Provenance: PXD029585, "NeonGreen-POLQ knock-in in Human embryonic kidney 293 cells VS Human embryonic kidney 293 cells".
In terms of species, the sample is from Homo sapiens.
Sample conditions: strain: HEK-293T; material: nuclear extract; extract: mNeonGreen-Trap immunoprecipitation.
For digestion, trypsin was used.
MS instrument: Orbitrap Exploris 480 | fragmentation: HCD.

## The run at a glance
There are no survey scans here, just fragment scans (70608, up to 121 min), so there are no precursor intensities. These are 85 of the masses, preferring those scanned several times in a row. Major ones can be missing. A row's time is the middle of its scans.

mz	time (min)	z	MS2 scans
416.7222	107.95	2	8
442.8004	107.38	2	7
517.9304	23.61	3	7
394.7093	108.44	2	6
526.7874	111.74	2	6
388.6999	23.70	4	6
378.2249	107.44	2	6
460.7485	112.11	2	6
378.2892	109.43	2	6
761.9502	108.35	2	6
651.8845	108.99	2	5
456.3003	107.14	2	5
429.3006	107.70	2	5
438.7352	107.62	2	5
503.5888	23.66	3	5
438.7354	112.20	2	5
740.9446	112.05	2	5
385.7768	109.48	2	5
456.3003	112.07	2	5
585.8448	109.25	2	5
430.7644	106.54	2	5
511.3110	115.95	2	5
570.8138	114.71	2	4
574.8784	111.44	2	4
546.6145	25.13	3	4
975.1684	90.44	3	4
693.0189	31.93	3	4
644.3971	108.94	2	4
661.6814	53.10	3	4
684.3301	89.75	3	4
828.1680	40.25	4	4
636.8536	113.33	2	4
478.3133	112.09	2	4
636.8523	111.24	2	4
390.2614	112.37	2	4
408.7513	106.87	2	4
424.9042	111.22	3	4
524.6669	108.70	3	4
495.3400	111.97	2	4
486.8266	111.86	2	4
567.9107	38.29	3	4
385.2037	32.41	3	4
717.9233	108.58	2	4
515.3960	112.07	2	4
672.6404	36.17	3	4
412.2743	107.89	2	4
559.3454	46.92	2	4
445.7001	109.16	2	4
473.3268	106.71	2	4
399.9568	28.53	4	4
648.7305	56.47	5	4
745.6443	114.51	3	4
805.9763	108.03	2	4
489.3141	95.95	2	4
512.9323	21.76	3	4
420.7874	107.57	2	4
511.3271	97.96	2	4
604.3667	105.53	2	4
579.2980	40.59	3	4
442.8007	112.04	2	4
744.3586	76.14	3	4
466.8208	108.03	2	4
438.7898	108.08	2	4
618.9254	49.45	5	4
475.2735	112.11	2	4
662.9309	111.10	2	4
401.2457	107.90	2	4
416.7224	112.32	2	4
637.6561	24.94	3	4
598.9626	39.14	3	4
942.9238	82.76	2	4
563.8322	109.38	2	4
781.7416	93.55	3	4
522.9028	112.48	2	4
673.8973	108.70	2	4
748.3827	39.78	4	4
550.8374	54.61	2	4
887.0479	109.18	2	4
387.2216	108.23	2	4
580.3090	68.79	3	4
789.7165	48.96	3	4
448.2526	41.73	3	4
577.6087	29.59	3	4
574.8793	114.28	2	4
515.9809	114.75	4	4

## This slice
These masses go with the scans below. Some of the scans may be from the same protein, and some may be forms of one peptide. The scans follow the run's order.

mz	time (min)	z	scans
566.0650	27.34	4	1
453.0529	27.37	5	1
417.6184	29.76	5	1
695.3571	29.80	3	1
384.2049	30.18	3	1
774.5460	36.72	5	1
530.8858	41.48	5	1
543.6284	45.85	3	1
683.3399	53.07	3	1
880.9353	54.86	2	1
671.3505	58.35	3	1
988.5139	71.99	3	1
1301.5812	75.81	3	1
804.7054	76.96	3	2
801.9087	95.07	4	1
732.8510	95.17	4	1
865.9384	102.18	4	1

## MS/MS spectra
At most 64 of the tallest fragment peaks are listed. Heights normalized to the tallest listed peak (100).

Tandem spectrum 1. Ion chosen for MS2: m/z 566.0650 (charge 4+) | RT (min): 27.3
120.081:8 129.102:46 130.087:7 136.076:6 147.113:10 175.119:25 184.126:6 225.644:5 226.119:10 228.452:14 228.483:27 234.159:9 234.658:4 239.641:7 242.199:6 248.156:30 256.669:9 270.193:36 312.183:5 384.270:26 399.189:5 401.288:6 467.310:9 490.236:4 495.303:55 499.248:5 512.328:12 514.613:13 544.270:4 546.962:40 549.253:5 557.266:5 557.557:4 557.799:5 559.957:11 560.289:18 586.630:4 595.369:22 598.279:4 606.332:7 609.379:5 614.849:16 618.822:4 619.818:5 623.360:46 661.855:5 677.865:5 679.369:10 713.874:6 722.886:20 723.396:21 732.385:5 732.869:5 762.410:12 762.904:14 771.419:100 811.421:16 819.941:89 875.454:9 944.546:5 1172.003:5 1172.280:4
Peptide: RLPQQPPSEQRPHTAHLLR, 99%
Assignments:
- y1, 175.119
- b3 2+, 184.126
- PQ internal, 226.119
- b4-NH3 2+, 239.641
- a2, 242.199
- b4 2+, 248.156
- b2, 270.193
- b5 2+, 312.183
- y3, 401.288
- a4, 467.310
- b4, 495.303
- y13 3+, 514.613
- y14 3+, 546.962
- a5, 595.369
- b5-NH3, 606.332
- y5, 609.379
- y10 2+, 614.849
- b5, 623.360
- y11 2+, 679.369
- y12-H2O 2+, 713.874
- y12 2+, 722.886
- y13-H2O 2+, 762.410
- y13-NH3 2+, 762.904
- y13 2+, 771.419
- y14-NH3 2+, 811.421
- y14 2+, 819.941
- y15-NH3 2+, 875.454
- y8, 944.546

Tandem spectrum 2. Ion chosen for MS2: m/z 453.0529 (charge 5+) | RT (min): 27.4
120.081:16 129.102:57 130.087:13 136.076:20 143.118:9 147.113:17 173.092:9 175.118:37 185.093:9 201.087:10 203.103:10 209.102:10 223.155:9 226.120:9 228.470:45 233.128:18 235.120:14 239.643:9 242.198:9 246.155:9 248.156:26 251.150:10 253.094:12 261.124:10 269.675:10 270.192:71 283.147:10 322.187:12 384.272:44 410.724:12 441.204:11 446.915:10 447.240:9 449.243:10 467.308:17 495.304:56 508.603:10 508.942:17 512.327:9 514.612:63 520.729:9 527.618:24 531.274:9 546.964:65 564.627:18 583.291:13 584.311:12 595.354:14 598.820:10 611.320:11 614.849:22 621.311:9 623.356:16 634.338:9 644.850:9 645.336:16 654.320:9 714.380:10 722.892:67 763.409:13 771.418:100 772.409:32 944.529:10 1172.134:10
The same neutral mass as scan 1, in a different charge state and at about the same time. Recurring here: scan 1's b5, y1, y8, y10 2+, y12 2+, y13 2+, y13 3+ and y14 3+.
Peptide: RLPQQPPSEQRPHTAHLLR, 99%
Assignments:
- TA internal, 173.092
- y1, 175.118
- PS internal, 185.093
- AH internal, 209.102
- HL-CO internal, 223.155
- PQ internal, 226.120
- PH internal, 235.120
- b4-NH3 2+, 239.643
- a2, 242.198
- b4 2+, 248.156
- HL internal, 251.150
- y4 2+, 269.675
- b2, 270.192
- AHL internal, 322.187
- a4, 467.308
- b4, 495.304
- y13 3+, 514.612
- y14 3+, 546.964
- y10 2+, 614.849
- b5, 623.356
- y12-NH3 2+, 714.380
- y12 2+, 722.892
- y13 2+, 771.418
- y8, 944.529

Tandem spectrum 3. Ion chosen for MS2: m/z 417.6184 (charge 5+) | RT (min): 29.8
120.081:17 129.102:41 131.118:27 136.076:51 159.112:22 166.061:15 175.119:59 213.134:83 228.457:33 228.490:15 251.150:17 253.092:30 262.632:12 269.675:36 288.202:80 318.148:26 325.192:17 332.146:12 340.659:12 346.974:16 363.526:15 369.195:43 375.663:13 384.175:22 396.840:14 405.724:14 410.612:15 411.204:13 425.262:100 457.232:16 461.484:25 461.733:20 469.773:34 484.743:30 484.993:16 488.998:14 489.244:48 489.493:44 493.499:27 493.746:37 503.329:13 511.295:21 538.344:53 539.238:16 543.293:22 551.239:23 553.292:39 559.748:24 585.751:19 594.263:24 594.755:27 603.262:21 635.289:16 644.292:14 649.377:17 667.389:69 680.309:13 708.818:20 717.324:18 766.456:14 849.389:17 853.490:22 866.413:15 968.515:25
Peptide: LQEREHSVHDSVELHLR, 99%
Assignments:
- y1, 175.119
- y3 2+, 213.134
- y4 2+, 269.675
- y2, 288.202
- y5-H2O 2+, 325.192
- y9 3+, 369.195
- b10 3+, 411.204
- y3, 425.262
- y4, 538.344
- y9 2+, 553.292
- y5-H2O, 649.377
- y5, 667.389
- y6, 766.456
- y7, 853.490
- y8, 968.515

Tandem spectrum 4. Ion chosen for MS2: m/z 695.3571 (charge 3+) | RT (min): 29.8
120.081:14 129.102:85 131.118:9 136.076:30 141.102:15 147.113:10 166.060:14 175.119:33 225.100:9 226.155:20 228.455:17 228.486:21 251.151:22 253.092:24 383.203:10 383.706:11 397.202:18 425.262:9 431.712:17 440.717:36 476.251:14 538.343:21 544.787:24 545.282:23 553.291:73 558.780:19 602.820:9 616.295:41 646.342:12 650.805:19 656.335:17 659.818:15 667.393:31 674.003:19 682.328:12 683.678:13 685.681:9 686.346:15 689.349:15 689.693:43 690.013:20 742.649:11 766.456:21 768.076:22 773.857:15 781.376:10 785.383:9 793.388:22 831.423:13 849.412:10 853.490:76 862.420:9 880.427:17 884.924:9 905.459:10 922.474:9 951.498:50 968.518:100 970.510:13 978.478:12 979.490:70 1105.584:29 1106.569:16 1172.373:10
Same neutral mass as scan 3, at another charge and at about the same time. Shared peaks include that scan's y1, y3, y4, y5, y6, y7, y8 and y9 2+.
Peptide: LQEREHSVHDSVELHLR, 99%
Assignments:
- y1, 175.119
- HS internal, 225.100
- LH internal, 251.151
- HD internal, 253.092
- b6 2+, 397.202
- y3, 425.262
- b7-H2O 2+, 431.712
- b7 2+, 440.717
- y8-NH3 2+, 476.251
- y4, 538.343
- y9 2+, 553.291
- b9 2+, 558.780
- y10 2+, 602.820
- b10 2+, 616.295
- y11 2+, 646.342
- b11-H2O 2+, 650.805
- b5, 656.335
- b11 2+, 659.818
- y5, 667.393
- prec-H2O 3+, 689.349
- prec-NH3 3+, 689.693
- y6, 766.456
- b13 2+, 773.857
- b6, 793.388
- y7, 853.490
- b7-H2O, 862.420
- b7, 880.427
- y8-NH3, 951.498
- y8, 968.518
- b8, 979.490
- y9, 1105.584

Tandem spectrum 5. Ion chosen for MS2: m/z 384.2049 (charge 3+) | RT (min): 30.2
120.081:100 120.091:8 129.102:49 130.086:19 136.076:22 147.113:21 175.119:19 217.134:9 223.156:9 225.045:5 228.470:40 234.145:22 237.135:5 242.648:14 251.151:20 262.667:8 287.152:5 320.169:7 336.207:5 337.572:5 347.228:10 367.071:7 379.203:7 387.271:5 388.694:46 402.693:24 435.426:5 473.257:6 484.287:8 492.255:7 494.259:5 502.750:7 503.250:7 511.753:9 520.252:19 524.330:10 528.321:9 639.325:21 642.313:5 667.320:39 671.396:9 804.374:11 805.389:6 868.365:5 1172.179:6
Peptide: FRESFHLSK, 99%
Assignments:
- imm. F, 120.081
- y1-H2O, 129.102
- y1-NH3, 130.086
- y1, 147.113
- HL-CO internal, 223.156
- y2, 234.145
- y4 2+, 242.648
- HL internal, 251.151
- b2-NH3, 287.152
- y3, 347.228
- b6 2+, 402.693
- y4, 484.287
- a4, 492.255
- b8 2+, 502.750
- b8 2+ iso1, 503.250
- b4, 520.252
- a5, 639.325
- b5, 667.320
- b6, 804.374

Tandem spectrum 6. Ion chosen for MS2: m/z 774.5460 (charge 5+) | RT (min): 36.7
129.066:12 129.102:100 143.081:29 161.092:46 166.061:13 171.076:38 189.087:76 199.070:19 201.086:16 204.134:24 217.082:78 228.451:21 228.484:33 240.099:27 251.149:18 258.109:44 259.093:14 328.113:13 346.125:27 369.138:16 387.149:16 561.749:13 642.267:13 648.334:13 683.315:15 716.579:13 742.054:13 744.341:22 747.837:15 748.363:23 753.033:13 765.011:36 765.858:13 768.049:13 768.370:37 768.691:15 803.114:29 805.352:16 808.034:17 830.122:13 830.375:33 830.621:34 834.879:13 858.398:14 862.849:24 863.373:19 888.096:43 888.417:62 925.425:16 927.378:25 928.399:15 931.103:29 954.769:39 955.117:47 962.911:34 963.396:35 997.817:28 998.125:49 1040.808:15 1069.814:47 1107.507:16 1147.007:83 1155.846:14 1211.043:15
Peptide: STSEEQSEEAEGAIKPTAVAEDDEKDTSERDNSEGK, 90%
Assignments:
- y1-H2O, 129.102
- a2, 161.092
- b2-H2O, 171.076
- b2, 189.087
- y2, 204.134
- b3-H2O, 258.109
- SEE-H2O internal, 328.113
- SEE internal, 346.125
- b4-H2O, 387.149
- y10 2+, 561.749
- y17 3+, 642.267
- y12 2+, 683.315
- y13 2+, 747.837
- y21 3+, 765.011
- y14 2+, 805.352
- y15 2+, 862.849
- y25 3+, 888.096
- y16 2+, 927.378
- y26 3+, 931.103
- y27 3+, 954.769
- y17 2+, 962.911
- y29 3+, 1040.808
- y30 3+, 1069.814
- y21 2+, 1147.007
- y22 2+, 1211.043

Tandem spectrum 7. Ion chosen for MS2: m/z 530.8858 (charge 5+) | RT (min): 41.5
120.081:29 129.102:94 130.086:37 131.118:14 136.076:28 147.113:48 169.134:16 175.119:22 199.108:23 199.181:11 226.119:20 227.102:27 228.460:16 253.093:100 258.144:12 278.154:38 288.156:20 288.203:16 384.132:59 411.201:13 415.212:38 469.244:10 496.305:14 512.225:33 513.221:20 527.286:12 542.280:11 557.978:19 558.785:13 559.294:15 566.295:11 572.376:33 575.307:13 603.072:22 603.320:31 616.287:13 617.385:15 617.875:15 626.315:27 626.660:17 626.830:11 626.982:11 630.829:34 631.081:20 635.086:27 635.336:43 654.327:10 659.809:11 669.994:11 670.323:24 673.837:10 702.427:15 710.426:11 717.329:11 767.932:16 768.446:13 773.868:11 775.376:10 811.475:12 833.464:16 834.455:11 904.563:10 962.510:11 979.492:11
Relative to scan 3, the neutral mass is about 566.34 Da heavier. Recurring here: scan 3's b10 3+. Shifted by that mass, divided by the ion's charge: scan 3's y3 2+ to 496.305 (y8 2+ here), y9 3+ to 557.978 (y14 3+ here).
Peptide: LQEREHSVHDSVELHLRVPLEK, 90%
Assignments:
- y1-H2O, 129.102
- y1-NH3, 130.086
- y1, 147.113
- y2-H2O, 258.144
- b10 3+, 411.201
- y8 2+, 496.305
- b4, 527.286
- y14 3+, 557.978
- b9 2+, 558.785
- b10 2+, 616.287
- b11 2+, 659.809
- y12 2+, 710.426
- y13 2+, 767.932
- b13 2+, 773.868
- b6-H2O, 775.376
- b8, 979.492

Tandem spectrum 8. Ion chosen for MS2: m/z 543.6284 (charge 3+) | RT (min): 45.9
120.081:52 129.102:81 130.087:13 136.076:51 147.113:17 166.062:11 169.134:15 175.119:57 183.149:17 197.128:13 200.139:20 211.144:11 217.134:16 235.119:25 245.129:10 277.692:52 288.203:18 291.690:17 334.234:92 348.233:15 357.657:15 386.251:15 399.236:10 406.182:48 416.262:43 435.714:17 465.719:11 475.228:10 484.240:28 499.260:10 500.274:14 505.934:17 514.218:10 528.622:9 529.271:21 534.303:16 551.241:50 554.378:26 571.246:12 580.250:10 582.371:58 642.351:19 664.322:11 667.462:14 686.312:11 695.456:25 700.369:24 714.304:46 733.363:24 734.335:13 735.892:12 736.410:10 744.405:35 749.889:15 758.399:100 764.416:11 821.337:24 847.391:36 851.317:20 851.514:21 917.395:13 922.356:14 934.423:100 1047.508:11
Peptide: none found

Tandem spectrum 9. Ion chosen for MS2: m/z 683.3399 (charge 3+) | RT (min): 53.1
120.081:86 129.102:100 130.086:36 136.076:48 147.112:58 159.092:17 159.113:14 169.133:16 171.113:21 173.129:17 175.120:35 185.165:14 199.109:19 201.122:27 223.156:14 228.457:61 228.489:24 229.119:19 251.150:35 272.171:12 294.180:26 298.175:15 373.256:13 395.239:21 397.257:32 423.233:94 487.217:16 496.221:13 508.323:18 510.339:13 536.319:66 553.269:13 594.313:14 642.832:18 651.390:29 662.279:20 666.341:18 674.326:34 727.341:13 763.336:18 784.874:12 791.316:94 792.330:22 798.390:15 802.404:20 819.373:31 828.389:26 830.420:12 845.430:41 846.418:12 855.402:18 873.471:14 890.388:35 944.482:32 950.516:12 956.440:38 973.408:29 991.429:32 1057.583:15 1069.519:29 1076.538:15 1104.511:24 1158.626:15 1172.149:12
Peptide: MRMDAGEVTLVNHNSVFK, 99%
Assignments:
- imm. F, 120.081
- y1-H2O, 129.102
- y1-NH3, 130.086
- y1, 147.112
- y2, 294.180
- b9-H2O 2+, 487.217
- b9 2+, 496.221
- y5, 594.313
- b6, 662.279
- b14 2+, 784.874
- b7, 791.316
- b15-H2O 2+, 819.373
- b15 2+, 828.389
- y7, 845.430
- b8, 890.388
- y8, 944.482
- b9-H2O, 973.408
- b9, 991.429
- y9, 1057.583
- b10, 1104.511
- y10, 1158.626

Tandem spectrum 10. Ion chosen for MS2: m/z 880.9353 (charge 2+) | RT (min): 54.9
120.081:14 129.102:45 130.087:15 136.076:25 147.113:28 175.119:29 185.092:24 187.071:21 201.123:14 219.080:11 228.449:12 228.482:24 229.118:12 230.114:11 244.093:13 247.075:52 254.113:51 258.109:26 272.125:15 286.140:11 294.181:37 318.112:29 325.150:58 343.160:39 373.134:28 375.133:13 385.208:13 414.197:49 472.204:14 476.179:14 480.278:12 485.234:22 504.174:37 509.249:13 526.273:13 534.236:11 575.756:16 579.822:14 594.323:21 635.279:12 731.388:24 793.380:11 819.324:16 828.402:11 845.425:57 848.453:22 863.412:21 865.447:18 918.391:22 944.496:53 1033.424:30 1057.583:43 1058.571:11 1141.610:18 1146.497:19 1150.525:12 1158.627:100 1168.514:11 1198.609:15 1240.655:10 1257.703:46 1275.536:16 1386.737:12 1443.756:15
Relative to scan 9, this peptide measures about 287.14 Da lighter. The peaks in common include that scan's y1, y2, y5, y7, y8, y9 and y10. Moved by the same mass: scan 9's b6 to 375.133 (b4 here), b7 to 504.174 (b5 here).
Peptide: MDAGEVTLVNHNSVFK, 99%
Assignments:
- imm. F, 120.081
- y1-H2O, 129.102
- y1-NH3, 130.087
- y1, 147.113
- DA internal, 187.071
- VT internal, 201.123
- a2, 219.080
- EV internal, 229.118
- DAG internal, 244.093
- b2, 247.075
- AGE internal, 258.109
- GEV internal, 286.140
- y2, 294.181
- b3, 318.112
- DAGE internal, 373.134
- b4, 375.133
- a5, 476.179
- y4, 480.278
- b5, 504.174
- b11-NH3 2+, 575.756
- y10 2+, 579.822
- y5, 594.323
- y6, 731.388
- y7-NH3, 828.402
- y7, 845.425
- y8, 944.496
- y9, 1057.583
- y10-NH3, 1141.610
- b11-NH3, 1150.525
- y10, 1158.627
- y11-NH3, 1240.655
- y11, 1257.703
- y12, 1386.737
- y13, 1443.756

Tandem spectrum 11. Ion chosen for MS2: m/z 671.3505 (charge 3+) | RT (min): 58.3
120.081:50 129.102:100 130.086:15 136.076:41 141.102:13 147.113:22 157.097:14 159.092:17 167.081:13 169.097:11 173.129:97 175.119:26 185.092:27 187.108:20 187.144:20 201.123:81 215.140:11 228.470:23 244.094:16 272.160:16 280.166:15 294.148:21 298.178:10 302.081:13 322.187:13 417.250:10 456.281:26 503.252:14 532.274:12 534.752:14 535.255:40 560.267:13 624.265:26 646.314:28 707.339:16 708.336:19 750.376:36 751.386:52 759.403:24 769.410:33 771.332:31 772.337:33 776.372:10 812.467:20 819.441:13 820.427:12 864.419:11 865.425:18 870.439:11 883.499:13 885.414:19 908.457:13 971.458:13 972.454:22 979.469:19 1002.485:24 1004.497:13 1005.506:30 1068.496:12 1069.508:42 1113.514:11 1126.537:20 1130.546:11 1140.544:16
Peptide: DVKIPDTLQDQLNEQQK, 99%
Assignments:
- y1-H2O, 129.102
- y1-NH3, 130.086
- y1, 147.113
- a2, 187.108
- b4, 456.281
- y4, 532.274
- y5, 646.314
- y6, 759.403
- b7, 769.410
- y7-NH3, 870.439
- y8, 1002.485
- y9-NH3, 1113.514
- y9, 1130.546

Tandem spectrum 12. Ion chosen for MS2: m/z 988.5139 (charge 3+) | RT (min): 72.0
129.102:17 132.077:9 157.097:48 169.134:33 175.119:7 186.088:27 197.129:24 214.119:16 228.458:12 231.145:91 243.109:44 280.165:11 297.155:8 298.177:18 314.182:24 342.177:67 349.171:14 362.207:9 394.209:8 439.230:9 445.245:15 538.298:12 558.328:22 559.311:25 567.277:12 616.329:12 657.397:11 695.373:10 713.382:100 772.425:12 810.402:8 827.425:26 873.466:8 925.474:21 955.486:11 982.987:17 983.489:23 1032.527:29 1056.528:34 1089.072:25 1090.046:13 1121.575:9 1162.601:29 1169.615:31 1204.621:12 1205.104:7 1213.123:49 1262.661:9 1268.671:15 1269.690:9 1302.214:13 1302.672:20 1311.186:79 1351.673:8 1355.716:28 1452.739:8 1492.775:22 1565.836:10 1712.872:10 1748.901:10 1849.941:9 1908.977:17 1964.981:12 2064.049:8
Peptide: no confident match

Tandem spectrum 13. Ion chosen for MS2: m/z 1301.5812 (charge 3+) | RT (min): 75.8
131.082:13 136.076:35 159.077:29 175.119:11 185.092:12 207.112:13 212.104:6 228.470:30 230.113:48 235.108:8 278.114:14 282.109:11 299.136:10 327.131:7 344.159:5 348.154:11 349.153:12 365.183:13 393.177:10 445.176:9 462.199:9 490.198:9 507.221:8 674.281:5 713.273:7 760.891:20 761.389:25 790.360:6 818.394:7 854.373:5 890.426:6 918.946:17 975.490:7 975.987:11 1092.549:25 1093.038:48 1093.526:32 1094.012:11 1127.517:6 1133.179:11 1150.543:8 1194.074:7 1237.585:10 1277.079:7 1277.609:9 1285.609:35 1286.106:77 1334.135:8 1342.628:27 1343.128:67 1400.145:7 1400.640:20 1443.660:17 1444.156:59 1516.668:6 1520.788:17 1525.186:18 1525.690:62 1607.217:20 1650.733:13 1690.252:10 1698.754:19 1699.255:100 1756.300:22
Peptide: SAAYNPSYYSDNPSSDSFLGSGDLRTFGQSANGQWR, 90%
Assignments:
- a2, 131.082
- imm. Y, 136.076
- b2, 159.077
- y1, 175.119
- PS internal, 185.092
- AY-CO internal, 207.112
- b3-H2O, 212.104
- b3, 230.113
- AY internal, 235.108
- YN internal, 278.114
- NPS internal, 299.136
- DNP internal, 327.131
- GQSA internal, 344.159
- PSY internal, 348.154
- AYN internal, 349.153
- a4, 365.183
- b4, 393.177
- YNPS internal, 462.199
- b5-NH3, 490.198
- b5, 507.221
- b7-NH3, 674.281
- y13 2+, 760.891
- y13 2+ iso1, 761.389
- y7, 818.394
- b8, 854.373
- y16 2+, 890.426
- y17 2+, 918.946
- y18 2+, 975.490
- y18 2+ iso1, 975.987
- y20 2+, 1092.549
- y10, 1150.543
- y24-NH3 2+, 1277.079
- y24 2+, 1285.609
- y24 2+ iso1, 1286.106
- y25-NH3 2+, 1334.135
- y25 2+, 1342.628
- y25 2+ iso1, 1343.128
- y26 2+, 1400.145
- y26 2+ iso1, 1400.640
- y27 2+, 1443.660
- y28-NH3 2+, 1516.668
- y13, 1520.788
- y28 2+, 1525.186
- y28 2+ iso1, 1525.690
- y31-NH3 2+, 1690.252
- y31 2+, 1698.754
- b33-NH3 2+, 1699.255

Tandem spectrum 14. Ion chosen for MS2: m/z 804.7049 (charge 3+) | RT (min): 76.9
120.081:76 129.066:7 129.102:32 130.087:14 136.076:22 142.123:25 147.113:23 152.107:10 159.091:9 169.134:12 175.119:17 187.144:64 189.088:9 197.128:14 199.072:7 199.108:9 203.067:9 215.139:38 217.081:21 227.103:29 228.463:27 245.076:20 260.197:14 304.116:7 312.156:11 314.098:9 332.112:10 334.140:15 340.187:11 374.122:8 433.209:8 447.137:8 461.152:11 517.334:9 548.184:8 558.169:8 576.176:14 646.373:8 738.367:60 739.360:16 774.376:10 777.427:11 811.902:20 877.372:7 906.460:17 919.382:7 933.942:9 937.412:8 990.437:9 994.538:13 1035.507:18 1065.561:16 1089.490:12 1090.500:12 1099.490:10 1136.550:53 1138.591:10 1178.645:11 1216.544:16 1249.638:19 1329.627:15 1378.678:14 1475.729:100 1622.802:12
Peptide: LTDSEDEFPEITEEMEKEIK, 99%
Assignments:
- imm. F, 120.081
- y1-H2O, 129.102
- y1-NH3, 130.087
- y1, 147.113
- a2, 187.144
- TD-CO internal, 189.088
- b2-H2O, 197.128
- TD-H2O internal, 199.072
- PE-CO internal, 199.108
- DS internal, 203.067
- b2, 215.139
- TD internal, 217.081
- PE internal, 227.103
- ED internal, 245.076
- y2, 260.197
- TDS internal, 304.116
- b3-H2O, 312.156
- DSE-H2O internal, 314.098
- DSE internal, 332.112
- PEI internal, 340.187
- EDE internal, 374.122
- DSED internal, 447.137
- SEDE internal, 461.152
- y4, 517.334
- y5, 646.373
- y12 2+, 738.367
- y13 2+, 811.902
- y7, 906.460
- y15 2+, 933.942
- y8, 1035.507
- y18 2+, 1099.490
- y9, 1136.550
- y10, 1249.638
- y11, 1378.678
- y12, 1475.729
- y13, 1622.802

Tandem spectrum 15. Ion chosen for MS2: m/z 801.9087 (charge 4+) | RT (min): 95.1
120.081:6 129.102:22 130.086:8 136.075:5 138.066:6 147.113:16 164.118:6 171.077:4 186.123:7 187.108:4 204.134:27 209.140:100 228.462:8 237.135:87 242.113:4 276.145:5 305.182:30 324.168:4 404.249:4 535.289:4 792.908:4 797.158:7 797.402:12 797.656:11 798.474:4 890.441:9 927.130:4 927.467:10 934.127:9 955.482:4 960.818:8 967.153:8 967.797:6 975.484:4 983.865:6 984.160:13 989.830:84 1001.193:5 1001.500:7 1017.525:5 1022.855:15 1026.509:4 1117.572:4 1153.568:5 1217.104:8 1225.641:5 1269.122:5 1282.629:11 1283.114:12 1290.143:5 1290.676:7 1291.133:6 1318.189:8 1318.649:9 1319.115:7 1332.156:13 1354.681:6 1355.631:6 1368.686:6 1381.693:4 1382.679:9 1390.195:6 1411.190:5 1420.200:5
Peptide: HVSTAEETVQEEEREIYRQLLQMVTGK selected as M+1, 90%
Assignments:
- y1-H2O, 129.102
- y1-NH3, 130.086
- imm. Y, 136.075
- y1, 147.113
- y2-H2O, 186.123
- y2-NH3, 187.108
- y2, 204.134
- a2, 209.140
- b2, 237.135
- y3, 305.182
- b3, 324.168
- y4, 404.249
- y5, 535.289
- prec-H2O 4+, 797.158
- prec-NH3 4+, 797.402
- prec-NH3 4+ iso1, 797.656
- b22 3+, 890.441
- y23 3+, 927.130
- y23 3+ iso1, 927.467
- b23 3+, 934.127
- y24 3+, 960.818
- b24 3+, 967.153
- y25 3+, 989.830
- y26 3+, 1022.855
- y20 2+, 1225.641
- y21 2+, 1290.143
- y22 2+, 1354.681
- y23-NH3 2+, 1381.693
- y23 2+, 1390.195

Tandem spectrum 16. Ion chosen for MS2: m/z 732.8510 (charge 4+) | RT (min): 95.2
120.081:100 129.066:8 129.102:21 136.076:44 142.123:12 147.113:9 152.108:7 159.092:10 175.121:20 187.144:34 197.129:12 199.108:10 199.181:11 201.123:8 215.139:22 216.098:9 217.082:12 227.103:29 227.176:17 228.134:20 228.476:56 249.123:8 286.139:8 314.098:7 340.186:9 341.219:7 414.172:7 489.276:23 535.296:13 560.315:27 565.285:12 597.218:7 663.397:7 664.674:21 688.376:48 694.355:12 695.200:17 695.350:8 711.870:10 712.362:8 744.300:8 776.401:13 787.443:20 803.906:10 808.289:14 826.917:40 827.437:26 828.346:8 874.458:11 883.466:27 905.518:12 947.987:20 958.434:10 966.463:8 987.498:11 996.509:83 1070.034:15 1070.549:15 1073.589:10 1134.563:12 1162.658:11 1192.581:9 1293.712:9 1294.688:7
Relative to scan 14, this peptide measures about 516.28 Da heavier. Shared peaks include scan 14's b2. Moved by the same mass, divided by the ion's charge: scan 14's y1 to 663.397 (y5 here), y5 to 1162.658 (y9 here), y12 2+ to 996.509 (y16 2+ here), y13 2+ to 1070.034 (y17 2+ here).
Peptide: LTDSEDEFPEITEEMEKEIKNVFR, 99%
Assignments:
- imm. F, 120.081
- y1, 175.121
- a2, 187.144
- b2-H2O, 197.129
- PE-CO internal, 199.108
- b2, 215.139
- TD internal, 217.082
- PE internal, 227.103
- PEI internal, 340.186
- y4, 535.296
- y5, 663.397
- y16 3+, 664.674
- y11 2+, 711.870
- y12 2+, 776.401
- y13 2+, 826.917
- y14-H2O 2+, 874.458
- y14 2+, 883.466
- y7, 905.518
- y15 2+, 947.987
- y16-H2O 2+, 987.498
- y16 2+, 996.509
- y17 2+, 1070.034
- y18 2+, 1134.563
- y9, 1162.658
- y10, 1293.712

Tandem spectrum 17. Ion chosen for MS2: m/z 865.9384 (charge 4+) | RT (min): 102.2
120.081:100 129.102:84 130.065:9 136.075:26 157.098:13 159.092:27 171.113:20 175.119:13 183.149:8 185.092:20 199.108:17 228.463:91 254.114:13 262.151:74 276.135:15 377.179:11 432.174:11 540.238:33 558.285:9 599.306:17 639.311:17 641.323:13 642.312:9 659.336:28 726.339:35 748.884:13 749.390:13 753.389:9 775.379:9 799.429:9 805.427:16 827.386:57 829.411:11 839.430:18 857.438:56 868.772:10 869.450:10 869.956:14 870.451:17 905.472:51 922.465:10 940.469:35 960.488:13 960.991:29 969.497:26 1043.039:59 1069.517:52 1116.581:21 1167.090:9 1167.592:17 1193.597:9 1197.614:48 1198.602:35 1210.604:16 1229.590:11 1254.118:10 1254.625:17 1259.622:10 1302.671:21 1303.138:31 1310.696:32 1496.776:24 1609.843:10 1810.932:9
Peptide: VKDSQTPTPSSTFFQAELWIKELTSVYDSR, 98%
Assignments:
- imm. F, 120.081
- imm. Y, 136.075
- PS-CO internal, 157.098
- imm. W, 159.092
- TP-CO internal, 171.113
- y1, 175.119
- PS internal, 185.092
- TP internal, 199.108
- y2, 262.151
- FQ internal, 276.135
- y3, 377.179
- DSQT internal, 432.174
- y4, 540.238
- b5, 558.285
- y10 2+, 599.306
- y5, 639.311
- b6-H2O, 641.323
- b6-NH3, 642.312
- b6, 659.336
- y6, 726.339
- y12 2+, 748.884
- y12 2+ iso1, 749.390
- y13 2+, 805.427
- y7, 827.386
- b8-H2O, 839.430
- b8, 857.438
- y22 3+, 868.772
- y14 2+, 869.956
- y14 2+ iso1, 870.451
- y15 2+, 905.472
- y8-H2O, 922.465
- y8, 940.469
- y16-H2O 2+, 960.488
- y16-NH3 2+, 960.991
- y16 2+, 969.497
- y17 2+, 1043.039
- y9, 1069.517
- y18 2+, 1116.581
- y19 2+, 1167.090
- y19 2+ iso1, 1167.592
- y10, 1197.614
- y20 2+, 1210.604
- b12, 1229.590
- y21 2+, 1254.118
- y21 2+ iso1, 1254.625
- y22 2+, 1302.671
- y11, 1310.696
- y12, 1496.776
- y13, 1609.843

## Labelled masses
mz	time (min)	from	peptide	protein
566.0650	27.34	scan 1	RLPQQPPSEQRPHTAHLLR	MFSD3
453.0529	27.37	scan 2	RLPQQPPSEQRPHTAHLLR	MFSD3
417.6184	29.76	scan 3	LQEREHSVHDSVELHLR	SENP1
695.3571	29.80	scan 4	LQEREHSVHDSVELHLR	SENP1
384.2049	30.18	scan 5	FRESFHLSK	ZNF865
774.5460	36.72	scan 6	STSEEQSEEAEGAIKPTAVAEDDEKDTSERDNSEGK	a variant or close relative of ZFHX4
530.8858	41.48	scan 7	LQEREHSVHDSVELHLRVPLEK	SENP1
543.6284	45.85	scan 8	no label	-
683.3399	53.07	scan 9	MRMDAGEVTLVNHNSVFK	SENP1
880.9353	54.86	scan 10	MDAGEVTLVNHNSVFK	SENP1
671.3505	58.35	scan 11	DVKIPDTLQDQLNEQQK	ZFHX4
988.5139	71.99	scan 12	no label	-
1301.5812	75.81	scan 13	SAAYNPSYYSDNPSSDSFLGSGDLRTFGQSANGQWR	SENP1
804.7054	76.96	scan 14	LTDSEDEFPEITEEMEKEIK	SENP1
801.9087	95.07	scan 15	HVSTAEETVQEEEREIYRQLLQMVTGK selected as M+1	SENP1
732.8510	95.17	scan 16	LTDSEDEFPEITEEMEKEIKNVFR	SENP1
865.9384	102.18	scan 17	VKDSQTPTPSSTFFQAELWIKELTSVYDSR	SENP1

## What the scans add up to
- Scans 3, 4, 7, 9, 10, 13, 14, 15, 16 and 17: 9 peptides of Sentrin-specific protease 1 (SENP1, Q9P0U3). These scans cover residues 8-25, 64-99, 178-204, 323-352, 375-396 and 413-436 of its 644 residues.
- Scans 6 and 11: 2 peptides of Zinc finger homeobox protein 4 (ZFHX4, Q86UP3) or of its close relatives.